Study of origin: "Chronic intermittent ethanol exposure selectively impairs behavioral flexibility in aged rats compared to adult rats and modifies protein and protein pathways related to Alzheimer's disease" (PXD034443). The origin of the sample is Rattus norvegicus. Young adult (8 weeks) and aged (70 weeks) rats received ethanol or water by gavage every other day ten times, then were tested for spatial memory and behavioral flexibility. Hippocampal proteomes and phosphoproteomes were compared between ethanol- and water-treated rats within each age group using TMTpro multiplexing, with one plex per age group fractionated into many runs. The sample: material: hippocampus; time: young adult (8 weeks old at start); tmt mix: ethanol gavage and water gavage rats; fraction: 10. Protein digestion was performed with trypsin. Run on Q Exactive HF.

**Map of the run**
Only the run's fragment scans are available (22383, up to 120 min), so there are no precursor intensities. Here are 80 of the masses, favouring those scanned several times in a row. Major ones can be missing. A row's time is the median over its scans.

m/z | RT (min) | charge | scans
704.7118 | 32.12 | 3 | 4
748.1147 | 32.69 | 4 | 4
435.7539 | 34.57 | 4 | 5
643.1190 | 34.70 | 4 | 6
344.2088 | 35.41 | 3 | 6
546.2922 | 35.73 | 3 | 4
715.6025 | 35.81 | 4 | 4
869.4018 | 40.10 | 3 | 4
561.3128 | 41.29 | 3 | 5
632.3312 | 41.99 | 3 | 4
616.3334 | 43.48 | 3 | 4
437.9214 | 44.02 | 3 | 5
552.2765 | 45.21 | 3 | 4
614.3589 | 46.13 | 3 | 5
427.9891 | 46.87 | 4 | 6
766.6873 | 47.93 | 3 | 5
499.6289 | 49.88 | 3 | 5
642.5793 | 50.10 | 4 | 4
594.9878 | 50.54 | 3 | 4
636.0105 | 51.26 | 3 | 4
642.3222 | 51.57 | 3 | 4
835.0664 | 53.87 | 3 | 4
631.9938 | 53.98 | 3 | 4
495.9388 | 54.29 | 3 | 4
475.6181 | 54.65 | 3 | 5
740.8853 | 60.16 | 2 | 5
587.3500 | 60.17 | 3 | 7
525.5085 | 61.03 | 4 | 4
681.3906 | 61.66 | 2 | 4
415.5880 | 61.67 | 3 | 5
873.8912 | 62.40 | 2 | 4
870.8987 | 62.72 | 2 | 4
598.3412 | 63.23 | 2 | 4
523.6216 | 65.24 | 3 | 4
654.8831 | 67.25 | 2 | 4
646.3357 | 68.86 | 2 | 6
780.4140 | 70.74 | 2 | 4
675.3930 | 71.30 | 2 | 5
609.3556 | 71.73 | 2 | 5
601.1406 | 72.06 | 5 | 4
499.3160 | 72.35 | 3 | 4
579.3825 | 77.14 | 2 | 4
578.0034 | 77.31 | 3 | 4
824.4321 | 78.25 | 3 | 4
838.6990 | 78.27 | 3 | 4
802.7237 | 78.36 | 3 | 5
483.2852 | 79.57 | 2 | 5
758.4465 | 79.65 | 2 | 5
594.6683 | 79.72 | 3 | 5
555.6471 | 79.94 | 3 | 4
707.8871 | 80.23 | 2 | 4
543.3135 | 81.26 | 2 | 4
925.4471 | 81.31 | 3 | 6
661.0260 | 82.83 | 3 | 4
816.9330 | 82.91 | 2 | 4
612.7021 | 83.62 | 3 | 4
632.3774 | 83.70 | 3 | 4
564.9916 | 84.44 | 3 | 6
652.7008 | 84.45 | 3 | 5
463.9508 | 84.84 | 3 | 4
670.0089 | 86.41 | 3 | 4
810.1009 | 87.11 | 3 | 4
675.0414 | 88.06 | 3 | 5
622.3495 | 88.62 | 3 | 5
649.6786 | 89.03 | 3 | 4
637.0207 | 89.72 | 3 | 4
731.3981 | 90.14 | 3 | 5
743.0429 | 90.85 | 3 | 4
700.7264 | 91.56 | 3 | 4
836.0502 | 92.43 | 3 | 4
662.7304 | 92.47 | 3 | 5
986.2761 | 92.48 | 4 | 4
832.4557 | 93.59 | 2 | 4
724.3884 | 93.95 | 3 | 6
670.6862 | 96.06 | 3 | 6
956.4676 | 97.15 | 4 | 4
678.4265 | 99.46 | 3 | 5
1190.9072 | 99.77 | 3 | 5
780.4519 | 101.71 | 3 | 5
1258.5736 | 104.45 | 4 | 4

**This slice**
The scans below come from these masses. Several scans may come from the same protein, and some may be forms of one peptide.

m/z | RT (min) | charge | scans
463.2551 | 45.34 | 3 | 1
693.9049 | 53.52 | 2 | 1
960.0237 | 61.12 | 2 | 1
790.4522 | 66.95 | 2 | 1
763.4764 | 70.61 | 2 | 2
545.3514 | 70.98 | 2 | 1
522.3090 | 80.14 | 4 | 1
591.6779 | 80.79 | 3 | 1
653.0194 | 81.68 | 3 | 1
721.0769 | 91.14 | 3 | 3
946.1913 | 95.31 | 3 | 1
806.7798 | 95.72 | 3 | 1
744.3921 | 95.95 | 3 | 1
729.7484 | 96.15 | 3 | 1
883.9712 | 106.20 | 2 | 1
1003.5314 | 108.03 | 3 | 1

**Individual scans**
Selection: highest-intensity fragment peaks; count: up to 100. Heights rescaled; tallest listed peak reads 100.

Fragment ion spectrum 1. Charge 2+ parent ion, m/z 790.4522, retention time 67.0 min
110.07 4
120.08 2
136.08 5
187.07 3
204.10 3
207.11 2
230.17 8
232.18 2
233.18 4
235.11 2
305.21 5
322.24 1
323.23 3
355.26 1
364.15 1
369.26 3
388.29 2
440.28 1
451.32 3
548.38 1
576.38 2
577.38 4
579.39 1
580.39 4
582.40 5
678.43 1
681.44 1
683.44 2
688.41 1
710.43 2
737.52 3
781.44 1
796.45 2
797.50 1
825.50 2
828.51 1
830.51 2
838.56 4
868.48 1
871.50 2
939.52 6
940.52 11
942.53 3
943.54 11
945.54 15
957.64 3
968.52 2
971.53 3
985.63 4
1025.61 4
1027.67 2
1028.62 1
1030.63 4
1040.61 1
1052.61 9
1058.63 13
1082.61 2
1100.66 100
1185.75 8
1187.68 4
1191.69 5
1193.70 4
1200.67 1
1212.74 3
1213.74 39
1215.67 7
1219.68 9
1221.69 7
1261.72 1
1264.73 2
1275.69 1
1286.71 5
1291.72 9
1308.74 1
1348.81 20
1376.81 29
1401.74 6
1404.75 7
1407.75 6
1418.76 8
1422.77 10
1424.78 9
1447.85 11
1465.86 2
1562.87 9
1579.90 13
Peak identities: 1100.66: b4 | 1213.74: b5 | 1376.81: b6 | 1348.81: a6 | 1579.90: precursor | 1447.85: b7 | 1185.75: a5 | 136.08: immonium Y | 305.21: whole tag | 985.63: b3 | 838.56: b2 | 204.10: y2 | 957.64: a3 | 737.52: b1 | 187.07: y2-17 | 120.08: immonium F | 364.15: TFD internal | 781.44: precursor-18(2+)
Assignment: [TMTpro]-K[TMTpro]TFDLYAN - secure
Protein: Isocitrate dehydrogenase [NAD] subunit alpha, mitochondrial (Idh3a, Q99NA5)

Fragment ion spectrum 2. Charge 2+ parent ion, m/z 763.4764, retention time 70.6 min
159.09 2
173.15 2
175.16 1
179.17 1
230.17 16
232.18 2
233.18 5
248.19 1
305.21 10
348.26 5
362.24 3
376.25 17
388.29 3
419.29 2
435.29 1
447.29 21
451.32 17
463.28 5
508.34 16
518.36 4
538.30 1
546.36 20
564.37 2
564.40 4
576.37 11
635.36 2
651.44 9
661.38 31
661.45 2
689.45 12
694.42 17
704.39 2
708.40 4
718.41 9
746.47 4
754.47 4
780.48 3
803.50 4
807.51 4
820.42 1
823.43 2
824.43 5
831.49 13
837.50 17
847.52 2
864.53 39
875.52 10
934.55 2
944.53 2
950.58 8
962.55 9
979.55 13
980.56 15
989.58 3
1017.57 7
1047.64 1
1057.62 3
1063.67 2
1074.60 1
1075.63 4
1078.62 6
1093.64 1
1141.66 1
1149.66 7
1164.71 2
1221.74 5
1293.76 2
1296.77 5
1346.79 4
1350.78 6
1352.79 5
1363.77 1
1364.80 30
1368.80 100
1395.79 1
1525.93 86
Peak identities: 451.32: y1 | 837.50: y5 | 689.45: b4 | 576.37: b3 | 305.21: whole tag | 875.52: b6 | 651.44: y3 | 962.55: b7 | 950.58: y6 | 463.28: b2 | 1075.63: b8 | 564.40: y2 | 754.47: precursor-18(2+) | 746.47: b5 | 1057.62: b8-18 | 780.48: y4 | 362.24: b1 | 1063.67: y7 | 661.45: a4 | 944.53: b7-18 | 934.55: a7 | 847.52: a6 | 1164.71: y8 | 1047.64: a8 | 435.29: a2
Assignment: [TMTpro]-GTLLGESLK[TMTpro] - secure
Protein: TIP41-like protein (Tiprl, A2VCX1)

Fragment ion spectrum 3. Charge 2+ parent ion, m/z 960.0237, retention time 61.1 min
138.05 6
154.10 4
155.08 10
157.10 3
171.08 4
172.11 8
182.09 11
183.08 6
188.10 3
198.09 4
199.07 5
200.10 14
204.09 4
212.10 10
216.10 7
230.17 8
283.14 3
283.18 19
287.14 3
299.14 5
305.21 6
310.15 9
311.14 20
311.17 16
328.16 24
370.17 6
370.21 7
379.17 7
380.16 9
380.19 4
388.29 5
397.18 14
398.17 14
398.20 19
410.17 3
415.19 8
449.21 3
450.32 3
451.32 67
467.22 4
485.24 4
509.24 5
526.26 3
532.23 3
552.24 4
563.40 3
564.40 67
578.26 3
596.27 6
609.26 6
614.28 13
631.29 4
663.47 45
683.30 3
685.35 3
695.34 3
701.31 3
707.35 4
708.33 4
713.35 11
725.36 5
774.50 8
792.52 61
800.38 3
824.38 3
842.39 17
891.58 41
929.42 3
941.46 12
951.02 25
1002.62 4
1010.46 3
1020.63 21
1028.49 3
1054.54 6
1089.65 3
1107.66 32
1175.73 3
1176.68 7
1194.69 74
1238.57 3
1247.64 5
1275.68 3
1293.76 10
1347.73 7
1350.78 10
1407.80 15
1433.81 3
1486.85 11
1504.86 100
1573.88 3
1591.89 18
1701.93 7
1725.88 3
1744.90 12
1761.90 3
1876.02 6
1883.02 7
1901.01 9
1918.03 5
Peak identities: 1504.86: y12 | 1194.69: y8 | 451.32: y1 | 564.40: y2 | 792.52: y4 | 663.47: y3 | 891.58: y5 | 1107.66: y7 | 951.02: precursor-18(2+) | 328.16: b3 | 1020.63: y6 | 311.14: b3-17 | 398.20: PGGVS internal | 1591.89: y13 | 311.17: PGGV internal | 1407.80: y11 | 397.18: b4-18 | 398.17: b4-17 | 200.10: b2 | 1486.85: y12-18 | 182.09: b2-18 | 1293.76: y9 | 1350.78: y10 | 212.10: PGG internal | 155.08: PG internal | 310.15: b3-18 | 415.19: b4 | 172.11: a2 | 774.50: y4-18 | 216.10: QS internal | 1176.68: y8-18 | 1701.93: y14-18 | 183.08: b2-17 | 609.26: b7-17 | 370.17: QSPG internal | 305.21: whole tag | 299.14: SPGG internal | 725.36: b8 | 708.33: b8-17 | 198.09: QS-18 internal | 707.35: b8-18 | 1002.62: y6-18 | 552.24: b6-17 | 485.24: PGGVSS internal | 188.10: QS-28 internal | 157.10: GV internal | 287.14: AQS internal | 1238.57: b13-18 | 1010.46: b11-18 | 1573.88: y13-18 | 1089.65: y7-18
Assignment: QAQSPGGVSSEVEVLK[TMTpro] - secure
Protein: Liprin-alpha-3 (Ppfia3, Q91Z79)

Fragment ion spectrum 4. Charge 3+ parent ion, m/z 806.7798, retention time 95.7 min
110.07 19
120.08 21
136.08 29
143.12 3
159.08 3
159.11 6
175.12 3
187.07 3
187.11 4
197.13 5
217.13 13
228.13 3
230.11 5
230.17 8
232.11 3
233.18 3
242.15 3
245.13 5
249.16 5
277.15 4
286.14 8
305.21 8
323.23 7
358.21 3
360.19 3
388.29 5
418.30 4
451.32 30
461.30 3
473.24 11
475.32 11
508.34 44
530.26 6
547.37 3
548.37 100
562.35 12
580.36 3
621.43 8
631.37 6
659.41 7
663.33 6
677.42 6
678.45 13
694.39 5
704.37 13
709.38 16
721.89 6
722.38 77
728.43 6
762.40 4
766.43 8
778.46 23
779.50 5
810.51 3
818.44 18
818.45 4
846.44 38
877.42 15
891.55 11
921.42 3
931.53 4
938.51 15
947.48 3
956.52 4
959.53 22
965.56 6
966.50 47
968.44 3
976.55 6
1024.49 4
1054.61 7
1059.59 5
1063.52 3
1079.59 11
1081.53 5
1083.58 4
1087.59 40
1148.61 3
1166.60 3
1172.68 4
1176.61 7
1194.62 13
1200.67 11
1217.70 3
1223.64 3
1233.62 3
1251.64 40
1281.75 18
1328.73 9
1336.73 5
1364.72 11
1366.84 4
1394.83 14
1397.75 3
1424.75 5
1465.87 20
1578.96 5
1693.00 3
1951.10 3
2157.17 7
Peak identities: 548.37: y2 | 722.38: b4 | 966.50: b6 | 1251.64: b9 | 451.32: y1 | 136.08: immonium Y | 778.46: y4 | 120.08: immonium F | 938.51: a6 | 1194.62: b8 | 217.13: PF-28 internal | 704.37: b4-18 | 562.35: b3 | 473.24: PFLD internal | 475.32: b2 | 1079.59: b7 | 1364.72: b10 | 891.55: y5 | 286.14: LDG internal | 305.21: whole tag | 659.41: y3-18 | 1176.61: b8-18 | 1054.61: y6 | 530.26: PFLDG internal | 677.42: y3 | 1336.73: a10 | 694.39: a4 | 249.16: LY-28 internal | 245.13: PF internal | 277.15: LY internal | 1233.62: b9-18 | 358.21: PFL internal | 1223.64: a9
Assignment: [TMTpro]-GISC[Carbamidomethyl]PFLDGLYITEPK[TMTpro] - secure
Protein: HAUS augmin-like complex, subunit 7 (Haus7, A0A0G2JYQ1)

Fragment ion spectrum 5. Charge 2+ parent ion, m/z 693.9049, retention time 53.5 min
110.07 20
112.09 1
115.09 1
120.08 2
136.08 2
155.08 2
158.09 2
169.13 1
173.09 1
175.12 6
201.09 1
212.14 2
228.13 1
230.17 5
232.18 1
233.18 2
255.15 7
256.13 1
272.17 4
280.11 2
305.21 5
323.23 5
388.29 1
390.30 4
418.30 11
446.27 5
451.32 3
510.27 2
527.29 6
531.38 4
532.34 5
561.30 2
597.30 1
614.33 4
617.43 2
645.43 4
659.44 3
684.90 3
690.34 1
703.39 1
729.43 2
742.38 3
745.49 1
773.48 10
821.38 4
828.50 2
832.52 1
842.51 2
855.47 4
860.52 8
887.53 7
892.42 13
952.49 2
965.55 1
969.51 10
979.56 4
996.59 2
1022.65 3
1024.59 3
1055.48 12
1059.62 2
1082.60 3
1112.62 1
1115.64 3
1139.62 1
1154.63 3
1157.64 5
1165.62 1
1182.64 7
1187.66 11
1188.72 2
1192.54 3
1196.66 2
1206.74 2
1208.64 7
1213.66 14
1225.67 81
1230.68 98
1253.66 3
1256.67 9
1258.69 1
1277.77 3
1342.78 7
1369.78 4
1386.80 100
Peak identities: 1386.80: precursor | 418.30: b1 | 969.51: y9 | 773.48: b4 | 860.52: b5 | 255.15: y2-17 | 175.12: y1 | 527.29: y5 | 305.21: whole tag | 532.34: b2 | 645.43: b3 | 272.17: y2 | 855.47: y8 | 614.33: y6 | 390.30: a1 | 742.38: y7 | 684.90: precursor-18(2+) | 1115.64: b8 | 510.27: y5-17 | 617.43: a3 | 952.49: y9-17 | 158.09: y1-17 | 842.51: b5-18 | 112.09: immonium R-17 | 745.49: a4 | 832.52: a5 | 597.30: y6-17
Assignment: [TMTpro]-LNLQSPGTPR - secure
Protein: DIS3-like exonuclease 2 (Dis3l2, A0A0G2K6W6)

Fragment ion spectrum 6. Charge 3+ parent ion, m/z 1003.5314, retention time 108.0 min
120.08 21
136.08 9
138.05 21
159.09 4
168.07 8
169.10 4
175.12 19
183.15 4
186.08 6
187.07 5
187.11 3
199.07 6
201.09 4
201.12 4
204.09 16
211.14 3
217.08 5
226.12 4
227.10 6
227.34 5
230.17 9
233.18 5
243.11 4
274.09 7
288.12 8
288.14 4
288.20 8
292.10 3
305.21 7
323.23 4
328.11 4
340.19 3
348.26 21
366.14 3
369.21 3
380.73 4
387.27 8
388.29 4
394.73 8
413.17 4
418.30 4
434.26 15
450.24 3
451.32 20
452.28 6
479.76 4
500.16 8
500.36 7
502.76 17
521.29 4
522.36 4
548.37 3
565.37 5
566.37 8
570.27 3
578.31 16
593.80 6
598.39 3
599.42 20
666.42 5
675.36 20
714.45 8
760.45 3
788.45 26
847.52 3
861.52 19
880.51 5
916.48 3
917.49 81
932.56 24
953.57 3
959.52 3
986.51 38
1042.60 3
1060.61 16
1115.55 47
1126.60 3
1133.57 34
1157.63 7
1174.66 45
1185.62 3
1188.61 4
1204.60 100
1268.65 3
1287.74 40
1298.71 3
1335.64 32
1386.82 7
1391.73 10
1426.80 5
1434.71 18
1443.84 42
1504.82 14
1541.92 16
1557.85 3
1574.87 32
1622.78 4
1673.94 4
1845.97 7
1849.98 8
Peak identities: 1204.60: b9 | 917.49: b6 | 1115.55: b8-18 | 1174.66: y10 | 1443.84: y13 | 1287.74: y11 | 986.51: b7-18 | 1133.57: b8 | 1574.87: y14 | 1335.64: b10 | 788.45: b5 | 932.56: y8 | 120.08: immonium F | 599.42: y5 | 675.36: b4 | 861.52: y7 | 175.12: y1 | 1434.71: b11 | 1060.61: y9 | 578.31: b3 | 434.26: b1 | 288.20: y2 | 288.12: SEA internal | 714.45: y6 | 387.27: y3 | 1157.63: y10-17 | 500.36: y4 | 1386.82: y12 | 305.21: whole tag | 199.07: ES-18 internal | 1426.80: y13-17 | 217.08: ES internal | 288.14: VMG internal | 1622.78: b13 | 243.11: NQ internal | 1673.94: y15 | 521.29: b2 | 201.09: EA internal | 183.15: PL-28 internal | 760.45: a5 | 211.14: PL internal | 340.19: PLE internal | 1042.60: y9-18 | 1557.85: y14-17
Assignment: [TMTpro]-ESGPLESEAMVMGVLNQAFDVLVLR - secure
Protein: DIS3-like exonuclease 2 (Dis3l2, A0A0G2K6W6)

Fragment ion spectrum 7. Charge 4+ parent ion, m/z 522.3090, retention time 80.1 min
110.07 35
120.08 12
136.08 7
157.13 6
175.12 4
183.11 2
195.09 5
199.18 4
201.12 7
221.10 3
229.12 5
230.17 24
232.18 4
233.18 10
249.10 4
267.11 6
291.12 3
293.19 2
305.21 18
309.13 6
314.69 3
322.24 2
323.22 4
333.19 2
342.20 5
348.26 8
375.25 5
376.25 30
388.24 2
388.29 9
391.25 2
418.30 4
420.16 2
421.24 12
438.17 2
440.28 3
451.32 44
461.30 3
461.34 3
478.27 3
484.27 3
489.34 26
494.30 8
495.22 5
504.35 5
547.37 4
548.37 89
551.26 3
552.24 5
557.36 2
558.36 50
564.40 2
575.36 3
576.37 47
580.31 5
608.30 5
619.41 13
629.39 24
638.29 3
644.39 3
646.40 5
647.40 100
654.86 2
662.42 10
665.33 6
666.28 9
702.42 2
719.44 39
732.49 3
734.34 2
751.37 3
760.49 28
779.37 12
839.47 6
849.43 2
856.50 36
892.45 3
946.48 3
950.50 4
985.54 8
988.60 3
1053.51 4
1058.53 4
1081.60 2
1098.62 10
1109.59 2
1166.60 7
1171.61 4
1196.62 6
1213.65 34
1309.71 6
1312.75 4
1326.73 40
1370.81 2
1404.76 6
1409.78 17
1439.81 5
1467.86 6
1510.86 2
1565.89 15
Peak identities: 647.40: b4 | 548.37: y2 | 558.36: b3-18 | 576.37: b3 | 451.32: y1 | 1326.73: y9 | 719.44: y4 | 856.50: y5 | 110.07: immonium H | 1213.65: y8 | 376.25: b1 | 760.49: b5 | 489.34: b2 | 629.39: b4-18 | 305.21: whole tag | 619.41: a4 | 662.42: y3 | 1098.62: y7 | 348.26: a1 | 985.54: y6 | 201.12: LS internal | 267.11: EH internal | 309.13: HGN internal | 1309.71: y9-17 | 1196.62: y8-17 | 839.47: y5-17 | 195.09: HG internal | 495.22: DIEH internal | 342.20: ILD internal | 1439.81: y10 | 229.12: LD internal | 249.10: EH-18 internal | 484.27: y6-18(2+) | 732.49: a5 | 988.60: b7 | 461.34: a2 | 1510.86: y11 | 438.17: EHGN internal | 654.86: y9-18(2+) | 1081.60: y7-17 | 183.11: LS-18 internal
Assignment: [TMTpro]-ALSAILDIEHGNPK[TMTpro] - secure
Protein: Platelet-activating factor acetylhydrolase (Pla2g7, A0A8I6GE94)

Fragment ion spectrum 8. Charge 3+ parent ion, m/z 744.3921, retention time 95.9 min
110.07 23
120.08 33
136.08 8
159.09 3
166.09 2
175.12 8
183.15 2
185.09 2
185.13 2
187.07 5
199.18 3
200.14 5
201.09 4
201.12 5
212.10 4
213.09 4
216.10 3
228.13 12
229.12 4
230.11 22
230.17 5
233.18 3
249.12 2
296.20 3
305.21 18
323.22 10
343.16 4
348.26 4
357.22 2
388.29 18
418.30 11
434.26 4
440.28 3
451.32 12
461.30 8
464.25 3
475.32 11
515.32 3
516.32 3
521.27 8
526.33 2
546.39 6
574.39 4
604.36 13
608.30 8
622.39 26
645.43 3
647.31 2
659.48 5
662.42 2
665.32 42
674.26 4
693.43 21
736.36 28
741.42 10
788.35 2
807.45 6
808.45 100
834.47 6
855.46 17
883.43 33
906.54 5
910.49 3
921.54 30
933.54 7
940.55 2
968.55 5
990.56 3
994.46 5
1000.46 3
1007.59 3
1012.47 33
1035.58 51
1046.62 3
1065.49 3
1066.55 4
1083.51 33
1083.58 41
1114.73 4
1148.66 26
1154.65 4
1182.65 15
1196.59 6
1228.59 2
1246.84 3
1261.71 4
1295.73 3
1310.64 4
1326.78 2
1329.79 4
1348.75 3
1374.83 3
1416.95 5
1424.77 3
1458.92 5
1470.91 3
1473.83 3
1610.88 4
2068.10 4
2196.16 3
Peak identities: 808.45: b5 | 1035.58: b7 | 665.32: y7 | 120.08: immonium F | 1012.47: y10 | 883.43: y9 | 1083.51: y11 | 921.54: b6 | 736.36: y8 | 1148.66: b8 | 622.39: b3 | 693.43: b4 | 305.21: whole tag | 228.13: LN internal | 418.30: b1 | 475.32: b2 | 521.27: y5 | 175.12: y1 | 608.30: y6 | 1196.59: y12 | 994.46: y10-18 | 187.07: AD internal | 200.14: LN-28 internal | 201.12: DL-28 internal | 343.16: DLN internal | 1310.64: y13 | 229.12: DL internal | 201.09: AE internal | 1007.59: a7 | 216.10: AGS internal | 464.25: y4 | 1065.49: y11-18 | 1348.75: b10 | 185.13: LA internal | 647.31: y7-18
Assignment: [TMTpro]-LGFADLNLAEFAGSGSTTR - secure
Protein: EEIG family member 2 (Eeig2, A0A0G2JVH9)

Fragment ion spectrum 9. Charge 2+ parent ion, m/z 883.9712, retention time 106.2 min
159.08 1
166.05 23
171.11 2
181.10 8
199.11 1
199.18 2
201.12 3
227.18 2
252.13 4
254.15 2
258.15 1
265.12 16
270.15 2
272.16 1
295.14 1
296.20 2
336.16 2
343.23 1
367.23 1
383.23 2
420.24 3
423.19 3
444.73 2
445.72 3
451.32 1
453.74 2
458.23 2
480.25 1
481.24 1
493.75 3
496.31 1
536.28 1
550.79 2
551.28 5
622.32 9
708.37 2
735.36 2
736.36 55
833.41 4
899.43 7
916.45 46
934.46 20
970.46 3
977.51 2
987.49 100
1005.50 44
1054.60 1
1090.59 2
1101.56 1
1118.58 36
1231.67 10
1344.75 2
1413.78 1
Peak identities: 987.49: b7-18 | 736.36: b4 | 916.45: b6-18 | 1005.50: b7 | 1118.58: b8 | 166.05: y1 | 934.46: b6 | 265.12: y2 | 1231.67: b9 | 622.32: b3 | 181.10: PT-18 internal | 551.28: b2 | 252.13: PTA-18 internal | 833.41: b5 | 201.12: y2-64 | 420.24: b1 | 423.19: y4 | 336.16: y3 | 1344.75: b10 | 977.51: a7 | 708.37: a4 | 227.18: LL internal | 171.11: AV internal | 383.23: PTAL internal | 270.15: PTA internal | 1090.59: a8 | 199.18: LL-28 internal | 199.11: PT internal | 1413.78: b11-18 | 258.15: SAV internal | 272.16: y3-64 | 536.28: y5 | 496.31: PTALL internal | 1101.56: b8-17 | 159.08: SA internal
Assignment: [TMTpro]-DMANPTALLLSAVM[Oxidation] - secure
Protein: Isocitrate dehydrogenase [NAD] subunit alpha, mitochondrial (Idh3a, Q99NA5)

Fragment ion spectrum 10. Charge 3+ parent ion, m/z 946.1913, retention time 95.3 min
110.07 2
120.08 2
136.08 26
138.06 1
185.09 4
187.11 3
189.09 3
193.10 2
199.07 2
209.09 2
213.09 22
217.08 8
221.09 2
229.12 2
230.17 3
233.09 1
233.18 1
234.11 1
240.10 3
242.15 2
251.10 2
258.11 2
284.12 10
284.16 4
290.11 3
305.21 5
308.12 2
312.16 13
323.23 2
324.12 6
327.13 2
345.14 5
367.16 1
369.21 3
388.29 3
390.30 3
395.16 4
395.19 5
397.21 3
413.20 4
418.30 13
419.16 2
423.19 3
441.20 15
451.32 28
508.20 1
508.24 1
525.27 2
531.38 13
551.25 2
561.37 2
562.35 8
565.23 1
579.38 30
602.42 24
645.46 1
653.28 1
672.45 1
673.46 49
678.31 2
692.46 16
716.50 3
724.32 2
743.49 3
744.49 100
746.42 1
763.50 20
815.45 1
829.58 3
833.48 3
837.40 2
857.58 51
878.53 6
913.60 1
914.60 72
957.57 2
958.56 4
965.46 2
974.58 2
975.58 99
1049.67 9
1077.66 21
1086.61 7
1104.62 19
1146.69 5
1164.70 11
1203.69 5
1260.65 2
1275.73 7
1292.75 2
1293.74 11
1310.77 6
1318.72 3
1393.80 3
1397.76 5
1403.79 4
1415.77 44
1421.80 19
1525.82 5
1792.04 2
Peak identities: 744.49: b5 | 975.58: y6 | 914.60: b7 | 857.58: b6 | 673.46: b4 | 1415.77: y10 | 579.38: y2 | 451.32: y1 | 136.08: immonium Y | 602.42: b3 | 213.09: PD internal | 1077.66: b8 | 763.50: y4 | 1104.62: y7 | 1421.80: b11 | 692.46: y3 | 441.20: PDVE internal | 531.38: b2 | 312.16: PDV internal | 418.30: b1 | 1293.74: b10 | 1164.70: b9 | 284.12: PDA internal | 1049.67: a8 | 217.08: SE internal | 562.35: y2-17 | 1086.61: y7-18 | 1275.73: b10-18 | 878.53: y5 | 1525.82: y11-18 | 1203.69: y8 | 1397.76: y10-18 | 345.14: SEQ internal | 1146.69: b9-18 | 305.21: whole tag | 1403.79: b11-18 | 958.56: y6-17 | 185.09: PD-28 internal | 397.21: PDAL internal | 189.09: SE-28 internal | 290.11: GYS-18 internal | 1318.72: y9 | 240.10: EQ-18 internal | 390.30: a1 | 829.58: a6 | 1393.80: a11 | 716.50: a5 | 193.10: GY-28 internal | 258.11: EQ internal | 308.12: GYS internal | 199.07: SE-18 internal | 327.13: SEQ-18 internal | 525.27: PDALQ internal | 251.10: YS internal | 561.37: y2-18 | 957.57: y6-18 | 242.15: LQ internal | 229.12: VE internal | 221.09: GY internal | 508.20: YSEQ internal | 653.28: PDVEPD internal | 233.09: YS-18 internal | 645.46: a4
Assignment: [TMTpro]-LLAAALGYSEQPDVEPDALQK[TMTpro] - secure
Protein: DIS3-like exonuclease 2 (Dis3l2, A0A0G2K6W6)

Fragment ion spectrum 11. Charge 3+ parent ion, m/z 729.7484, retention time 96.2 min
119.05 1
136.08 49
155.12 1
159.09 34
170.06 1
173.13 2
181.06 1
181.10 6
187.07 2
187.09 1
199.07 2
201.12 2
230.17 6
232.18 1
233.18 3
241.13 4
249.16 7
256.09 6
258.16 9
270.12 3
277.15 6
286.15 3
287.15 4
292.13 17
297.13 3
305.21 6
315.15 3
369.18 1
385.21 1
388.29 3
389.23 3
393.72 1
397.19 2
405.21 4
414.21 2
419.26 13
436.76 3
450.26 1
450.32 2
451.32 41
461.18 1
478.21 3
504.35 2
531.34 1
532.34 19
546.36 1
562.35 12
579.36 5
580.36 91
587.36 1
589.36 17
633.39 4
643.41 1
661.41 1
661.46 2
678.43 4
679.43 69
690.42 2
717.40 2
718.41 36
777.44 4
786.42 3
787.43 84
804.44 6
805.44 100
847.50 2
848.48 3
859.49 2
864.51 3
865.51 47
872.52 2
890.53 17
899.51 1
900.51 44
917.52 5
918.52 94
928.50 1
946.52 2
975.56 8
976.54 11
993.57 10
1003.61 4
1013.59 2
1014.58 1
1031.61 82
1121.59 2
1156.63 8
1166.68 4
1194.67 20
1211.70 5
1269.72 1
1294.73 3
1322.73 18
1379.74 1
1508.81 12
Peak identities: 805.44: b5 | 918.52: b6 | 580.36: y2 | 787.43: b5-18 | 1031.61: b7 | 679.43: y3 | 136.08: immonium Y | 865.51: y4 | 900.51: b6-18 | 451.32: y1 | 718.41: b4 | 159.09: immonium W | 1194.67: b8 | 532.34: b2 | 1322.73: b9 | 890.53: a6 | 589.36: b3 | 292.13: YQ internal | 419.26: b1 | 562.35: y2-18 | 1508.81: b10 | 976.54: y5-17 | 993.57: y5 | 258.16: WV-28 internal | 1156.63: y6 | 975.56: y5-18 | 249.16: LY-28 internal | 277.15: LY internal | 305.21: whole tag | 287.15: QW-28 internal | 1166.68: a8 | 1003.61: a7 | 777.44: a5 | 405.21: LYQ internal | 315.15: QW internal | 848.48: y4-17 | 478.21: YQW internal | 1294.73: a9 | 286.15: WV internal | 173.13: SI-28 internal | 847.50: y4-18 | 690.42: a4 | 504.35: a2 | 201.12: SI internal | 1013.59: b7-18 | 187.07: GE internal | 414.21: QWV internal | 1269.72: y7 | 661.41: y3-18 | 1014.58: b7-17
Assignment: [TMTpro]-NIGESILYQWVEK[TMTpro] - secure
Protein: Protein IMPACT (Impact, Q5GFD9)

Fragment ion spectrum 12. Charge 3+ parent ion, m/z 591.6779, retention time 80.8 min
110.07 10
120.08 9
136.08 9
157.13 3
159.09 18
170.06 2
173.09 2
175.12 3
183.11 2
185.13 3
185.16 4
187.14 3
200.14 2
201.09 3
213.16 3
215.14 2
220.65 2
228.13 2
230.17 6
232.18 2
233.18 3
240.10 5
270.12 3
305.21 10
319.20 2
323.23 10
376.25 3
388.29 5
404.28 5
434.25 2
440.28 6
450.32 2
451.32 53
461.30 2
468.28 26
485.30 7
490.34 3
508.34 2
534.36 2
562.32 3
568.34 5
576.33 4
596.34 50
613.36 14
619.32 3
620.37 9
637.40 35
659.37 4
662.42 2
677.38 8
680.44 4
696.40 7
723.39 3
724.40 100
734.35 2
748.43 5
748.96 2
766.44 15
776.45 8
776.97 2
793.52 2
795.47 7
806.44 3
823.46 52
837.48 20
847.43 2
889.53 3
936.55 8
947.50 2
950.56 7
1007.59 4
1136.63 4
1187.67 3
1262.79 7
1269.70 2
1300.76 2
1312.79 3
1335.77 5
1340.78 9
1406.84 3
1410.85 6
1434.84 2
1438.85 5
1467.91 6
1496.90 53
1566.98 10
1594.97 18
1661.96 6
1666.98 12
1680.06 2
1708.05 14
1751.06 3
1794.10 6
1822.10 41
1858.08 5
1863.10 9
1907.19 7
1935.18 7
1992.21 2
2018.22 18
Peak identities: 724.40: b3 | 451.32: y1 | 823.46: b4 | 596.34: b2 | 637.40: y2 | 468.28: b1 | 837.48: y4 | 159.09: immonium W | 766.44: y3 | 305.21: whole tag | 620.37: y2-17 | 136.08: immonium Y | 936.55: b5 | 950.56: y5 | 795.47: a4 | 696.40: a3 | 440.28: a1 | 748.43: y3-18 | 568.34: a2 | 1136.63: b7 | 185.16: VL-28 internal | 1007.59: b6 | 185.13: LA internal | 201.09: AE internal | 157.13: LA-28 internal | 213.16: VL internal | 806.44: b4-17 | 173.09: AE-28 internal | 228.13: QV internal | 200.14: QV-28 internal | 319.20: y2(2+)
Assignment: [TMTpro]-YQQVLAEWK[TMTpro] - secure
Protein: Small G protein signaling modulator 2 (Sgsm2, A0A0U1RS33)

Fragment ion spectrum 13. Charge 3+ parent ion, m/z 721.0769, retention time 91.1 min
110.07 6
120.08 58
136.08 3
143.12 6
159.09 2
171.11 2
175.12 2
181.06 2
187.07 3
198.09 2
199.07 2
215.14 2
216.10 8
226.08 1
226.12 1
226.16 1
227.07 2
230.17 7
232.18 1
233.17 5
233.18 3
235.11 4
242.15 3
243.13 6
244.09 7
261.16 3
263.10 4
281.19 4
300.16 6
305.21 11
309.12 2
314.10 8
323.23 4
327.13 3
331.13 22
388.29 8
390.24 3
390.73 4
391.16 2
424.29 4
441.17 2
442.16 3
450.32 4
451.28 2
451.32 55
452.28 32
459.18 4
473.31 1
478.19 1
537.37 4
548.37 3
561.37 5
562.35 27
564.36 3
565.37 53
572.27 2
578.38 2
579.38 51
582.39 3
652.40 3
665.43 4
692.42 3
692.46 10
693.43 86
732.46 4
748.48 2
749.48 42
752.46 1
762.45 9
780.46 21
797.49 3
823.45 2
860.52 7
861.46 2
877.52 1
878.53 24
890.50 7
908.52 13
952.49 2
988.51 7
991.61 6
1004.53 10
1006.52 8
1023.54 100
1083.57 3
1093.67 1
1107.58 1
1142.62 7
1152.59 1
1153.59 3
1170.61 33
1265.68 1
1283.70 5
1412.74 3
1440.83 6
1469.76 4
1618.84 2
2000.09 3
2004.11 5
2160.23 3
Peak identities: 1023.54: b6 | 693.43: b3 | 120.08: immonium F | 451.32: y1 | 565.37: b2 | 579.38: y2 | 749.48: y4 | 1170.61: b7 | 452.28: b1 | 562.35: y2-17 | 878.53: y5 | 331.13: SQD internal | 780.46: b4 | 908.52: b5 | 305.21: whole tag | 692.46: y3 | 762.45: b4-18 | 1006.52: b6-17 | 216.10: QS internal | 1142.62: a7 | 860.52: y5-18 | 244.09: QD internal | 890.50: b5-18 | 243.13: LE internal | 300.16: LEG internal | 143.12: GL-28 internal | 991.61: y6 | 561.37: y2-18 | 1283.70: b8 | 233.17: FL-28 internal | 459.18: QSQD internal | 235.11: DF-28 internal | 1469.76: b10 | 424.29: a1 | 263.10: DF internal | 665.43: a3 | 537.37: a2 | 732.46: y4-17 | 1153.59: b7-17 | 261.16: FL internal | 242.15: IQ internal | 1412.74: b9 | 187.07: EG internal | 215.14: LE-28 internal | 198.09: QS-18 internal | 171.11: GL internal | 391.16: QDF internal | 752.46: a4 | 1152.59: b7-18 | 226.16: y1(2+) | 478.19: SQDF internal | 1265.68: b8-18
Assignment: [TMTpro]-FIQSQDFLEGLQK[TMTpro] - secure
Protein: Prolyl 3-hydroxylase OGFOD1 (Ogfod1, A0ABK0M6J4)

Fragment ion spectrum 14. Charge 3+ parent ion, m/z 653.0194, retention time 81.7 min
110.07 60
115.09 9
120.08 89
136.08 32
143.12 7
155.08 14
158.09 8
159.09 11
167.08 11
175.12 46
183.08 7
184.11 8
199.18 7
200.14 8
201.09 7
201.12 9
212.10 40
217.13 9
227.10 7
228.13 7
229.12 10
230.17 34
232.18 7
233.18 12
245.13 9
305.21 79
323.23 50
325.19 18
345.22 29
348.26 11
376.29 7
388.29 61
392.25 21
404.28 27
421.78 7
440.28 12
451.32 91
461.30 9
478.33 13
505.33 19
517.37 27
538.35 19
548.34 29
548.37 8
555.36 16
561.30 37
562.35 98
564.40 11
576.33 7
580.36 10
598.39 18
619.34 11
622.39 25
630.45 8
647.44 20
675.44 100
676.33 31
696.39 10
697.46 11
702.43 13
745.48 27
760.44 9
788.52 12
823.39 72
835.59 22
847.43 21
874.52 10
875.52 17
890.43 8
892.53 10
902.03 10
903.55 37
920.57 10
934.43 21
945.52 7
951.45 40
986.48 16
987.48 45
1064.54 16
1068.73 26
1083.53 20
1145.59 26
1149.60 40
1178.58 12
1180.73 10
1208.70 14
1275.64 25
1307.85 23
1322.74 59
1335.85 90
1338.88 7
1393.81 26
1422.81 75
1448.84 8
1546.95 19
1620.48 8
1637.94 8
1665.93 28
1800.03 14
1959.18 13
Peak identities: 305.21: whole tag | 175.12: y1 | 404.28: b1 | 517.37: b2 | 745.48: b4 | 1083.53: y9 | 986.48: y8 | 874.52: b5 | 630.45: b3 | 158.09: y1-17 | 376.29: a1
Assignment: [TMTpro]-VLLDEPPEEEDVLR - probable
Protein: Testis development-related protein (Tdrp, Q498E2)

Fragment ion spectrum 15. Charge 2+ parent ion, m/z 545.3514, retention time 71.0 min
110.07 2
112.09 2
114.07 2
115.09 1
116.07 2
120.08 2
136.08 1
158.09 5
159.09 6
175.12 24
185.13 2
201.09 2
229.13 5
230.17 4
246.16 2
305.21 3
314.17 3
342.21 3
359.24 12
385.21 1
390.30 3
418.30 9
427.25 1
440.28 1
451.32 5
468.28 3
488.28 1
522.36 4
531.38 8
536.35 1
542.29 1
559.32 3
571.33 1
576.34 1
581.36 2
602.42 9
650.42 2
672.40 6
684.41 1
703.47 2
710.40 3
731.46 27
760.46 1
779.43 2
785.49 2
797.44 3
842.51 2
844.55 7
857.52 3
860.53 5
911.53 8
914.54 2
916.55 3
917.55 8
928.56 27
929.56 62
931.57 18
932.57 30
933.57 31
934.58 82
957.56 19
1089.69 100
Peak identities: 1089.69: precursor | 731.46: b4 | 175.12: y1 | 359.24: y3 | 602.42: b3 | 418.30: b1 | 531.38: b2 | 844.55: b5 | 672.40: y6 | 229.13: y2-17 | 158.09: y1-17 | 559.32: y5 | 314.17: IAE internal | 390.30: a1 | 305.21: whole tag | 342.21: y3-17 | 112.09: immonium R-17 | 703.47: a4 | 246.16: y2 | 385.21: AELA internal | 536.35: precursor-18(2+) | 427.25: IAEL internal | 488.28: y4 | 542.29: y5-17
Assignment: [TMTpro]-LIAELAR - secure
Protein: SplA/ryanodine receptor domain and SOCS box containing 3 (Mrps34, D4ABM5)

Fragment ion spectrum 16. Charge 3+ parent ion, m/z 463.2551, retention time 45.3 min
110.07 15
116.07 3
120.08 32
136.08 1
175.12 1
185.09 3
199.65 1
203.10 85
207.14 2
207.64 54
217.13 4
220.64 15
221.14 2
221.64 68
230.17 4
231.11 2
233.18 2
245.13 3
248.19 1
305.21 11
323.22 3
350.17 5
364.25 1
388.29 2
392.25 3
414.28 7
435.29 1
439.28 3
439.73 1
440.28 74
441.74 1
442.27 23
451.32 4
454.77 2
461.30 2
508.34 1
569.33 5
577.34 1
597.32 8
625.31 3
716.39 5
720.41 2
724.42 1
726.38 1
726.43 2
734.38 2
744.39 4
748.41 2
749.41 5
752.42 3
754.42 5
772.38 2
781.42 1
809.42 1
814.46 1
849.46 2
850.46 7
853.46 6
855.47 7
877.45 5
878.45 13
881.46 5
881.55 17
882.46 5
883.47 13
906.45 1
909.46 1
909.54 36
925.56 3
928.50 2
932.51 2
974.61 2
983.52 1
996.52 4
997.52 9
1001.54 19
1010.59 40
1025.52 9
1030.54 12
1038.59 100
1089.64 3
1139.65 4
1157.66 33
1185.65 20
Peak identities: -
Assignment: no peptide assigned

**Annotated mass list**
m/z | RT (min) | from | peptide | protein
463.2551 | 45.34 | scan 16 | unknown | -
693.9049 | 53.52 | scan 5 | [TMTpro]-LNLQSPGTPR | Dis3l2
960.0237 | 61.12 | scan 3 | QAQSPGGVSSEVEVLK[TMTpro] | Ppfia3
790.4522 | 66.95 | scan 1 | [TMTpro]-K[TMTpro]TFDLYAN | Idh3a
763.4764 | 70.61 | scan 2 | [TMTpro]-GTLLGESLK[TMTpro] | Tiprl
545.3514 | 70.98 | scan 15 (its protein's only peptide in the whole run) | [TMTpro]-LIAELAR | Mrps34 (rests on one peptide)
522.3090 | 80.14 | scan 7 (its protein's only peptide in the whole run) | [TMTpro]-ALSAILDIEHGNPK[TMTpro] | Pla2g7 (rests on one peptide)
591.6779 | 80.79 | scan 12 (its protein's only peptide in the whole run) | [TMTpro]-YQQVLAEWK[TMTpro] | Sgsm2 (rests on one peptide)
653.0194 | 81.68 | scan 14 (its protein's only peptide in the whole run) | [TMTpro]-VLLDEPPEEEDVLR | Tdrp (rests on one peptide)
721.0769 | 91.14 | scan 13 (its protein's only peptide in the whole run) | [TMTpro]-FIQSQDFLEGLQK[TMTpro] | Ogfod1 (rests on one peptide)
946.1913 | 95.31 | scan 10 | [TMTpro]-LLAAALGYSEQPDVEPDALQK[TMTpro] | Dis3l2
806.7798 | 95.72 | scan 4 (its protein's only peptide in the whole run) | [TMTpro]-GISC[Carbamidomethyl]PFLDGLYITEPK[TMTpro] | Haus7 (rests on one peptide)
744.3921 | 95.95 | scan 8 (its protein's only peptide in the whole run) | [TMTpro]-LGFADLNLAEFAGSGSTTR | Eeig2 (rests on one peptide)
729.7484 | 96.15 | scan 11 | [TMTpro]-NIGESILYQWVEK[TMTpro] | Impact
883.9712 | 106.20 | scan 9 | [TMTpro]-DMANPTALLLSAVM[Oxidation] | Idh3a
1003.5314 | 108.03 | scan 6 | [TMTpro]-ESGPLESEAMVMGVLNQAFDVLVLR | Dis3l2

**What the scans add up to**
- Scans 1 and 9: 2 peptides of Isocitrate dehydrogenase [NAD] subunit alpha, mitochondrial (Idh3a, Q99NA5). These scans cover residues 116-123 and 300-313 of its 366 residues.
- Scans 5, 6 and 10: 3 peptides of DIS3-like exonuclease 2 (Dis3l2, A0A0G2K6W6). These scans cover residues 8-17, 726-746 and 776-800 of its 890 residues.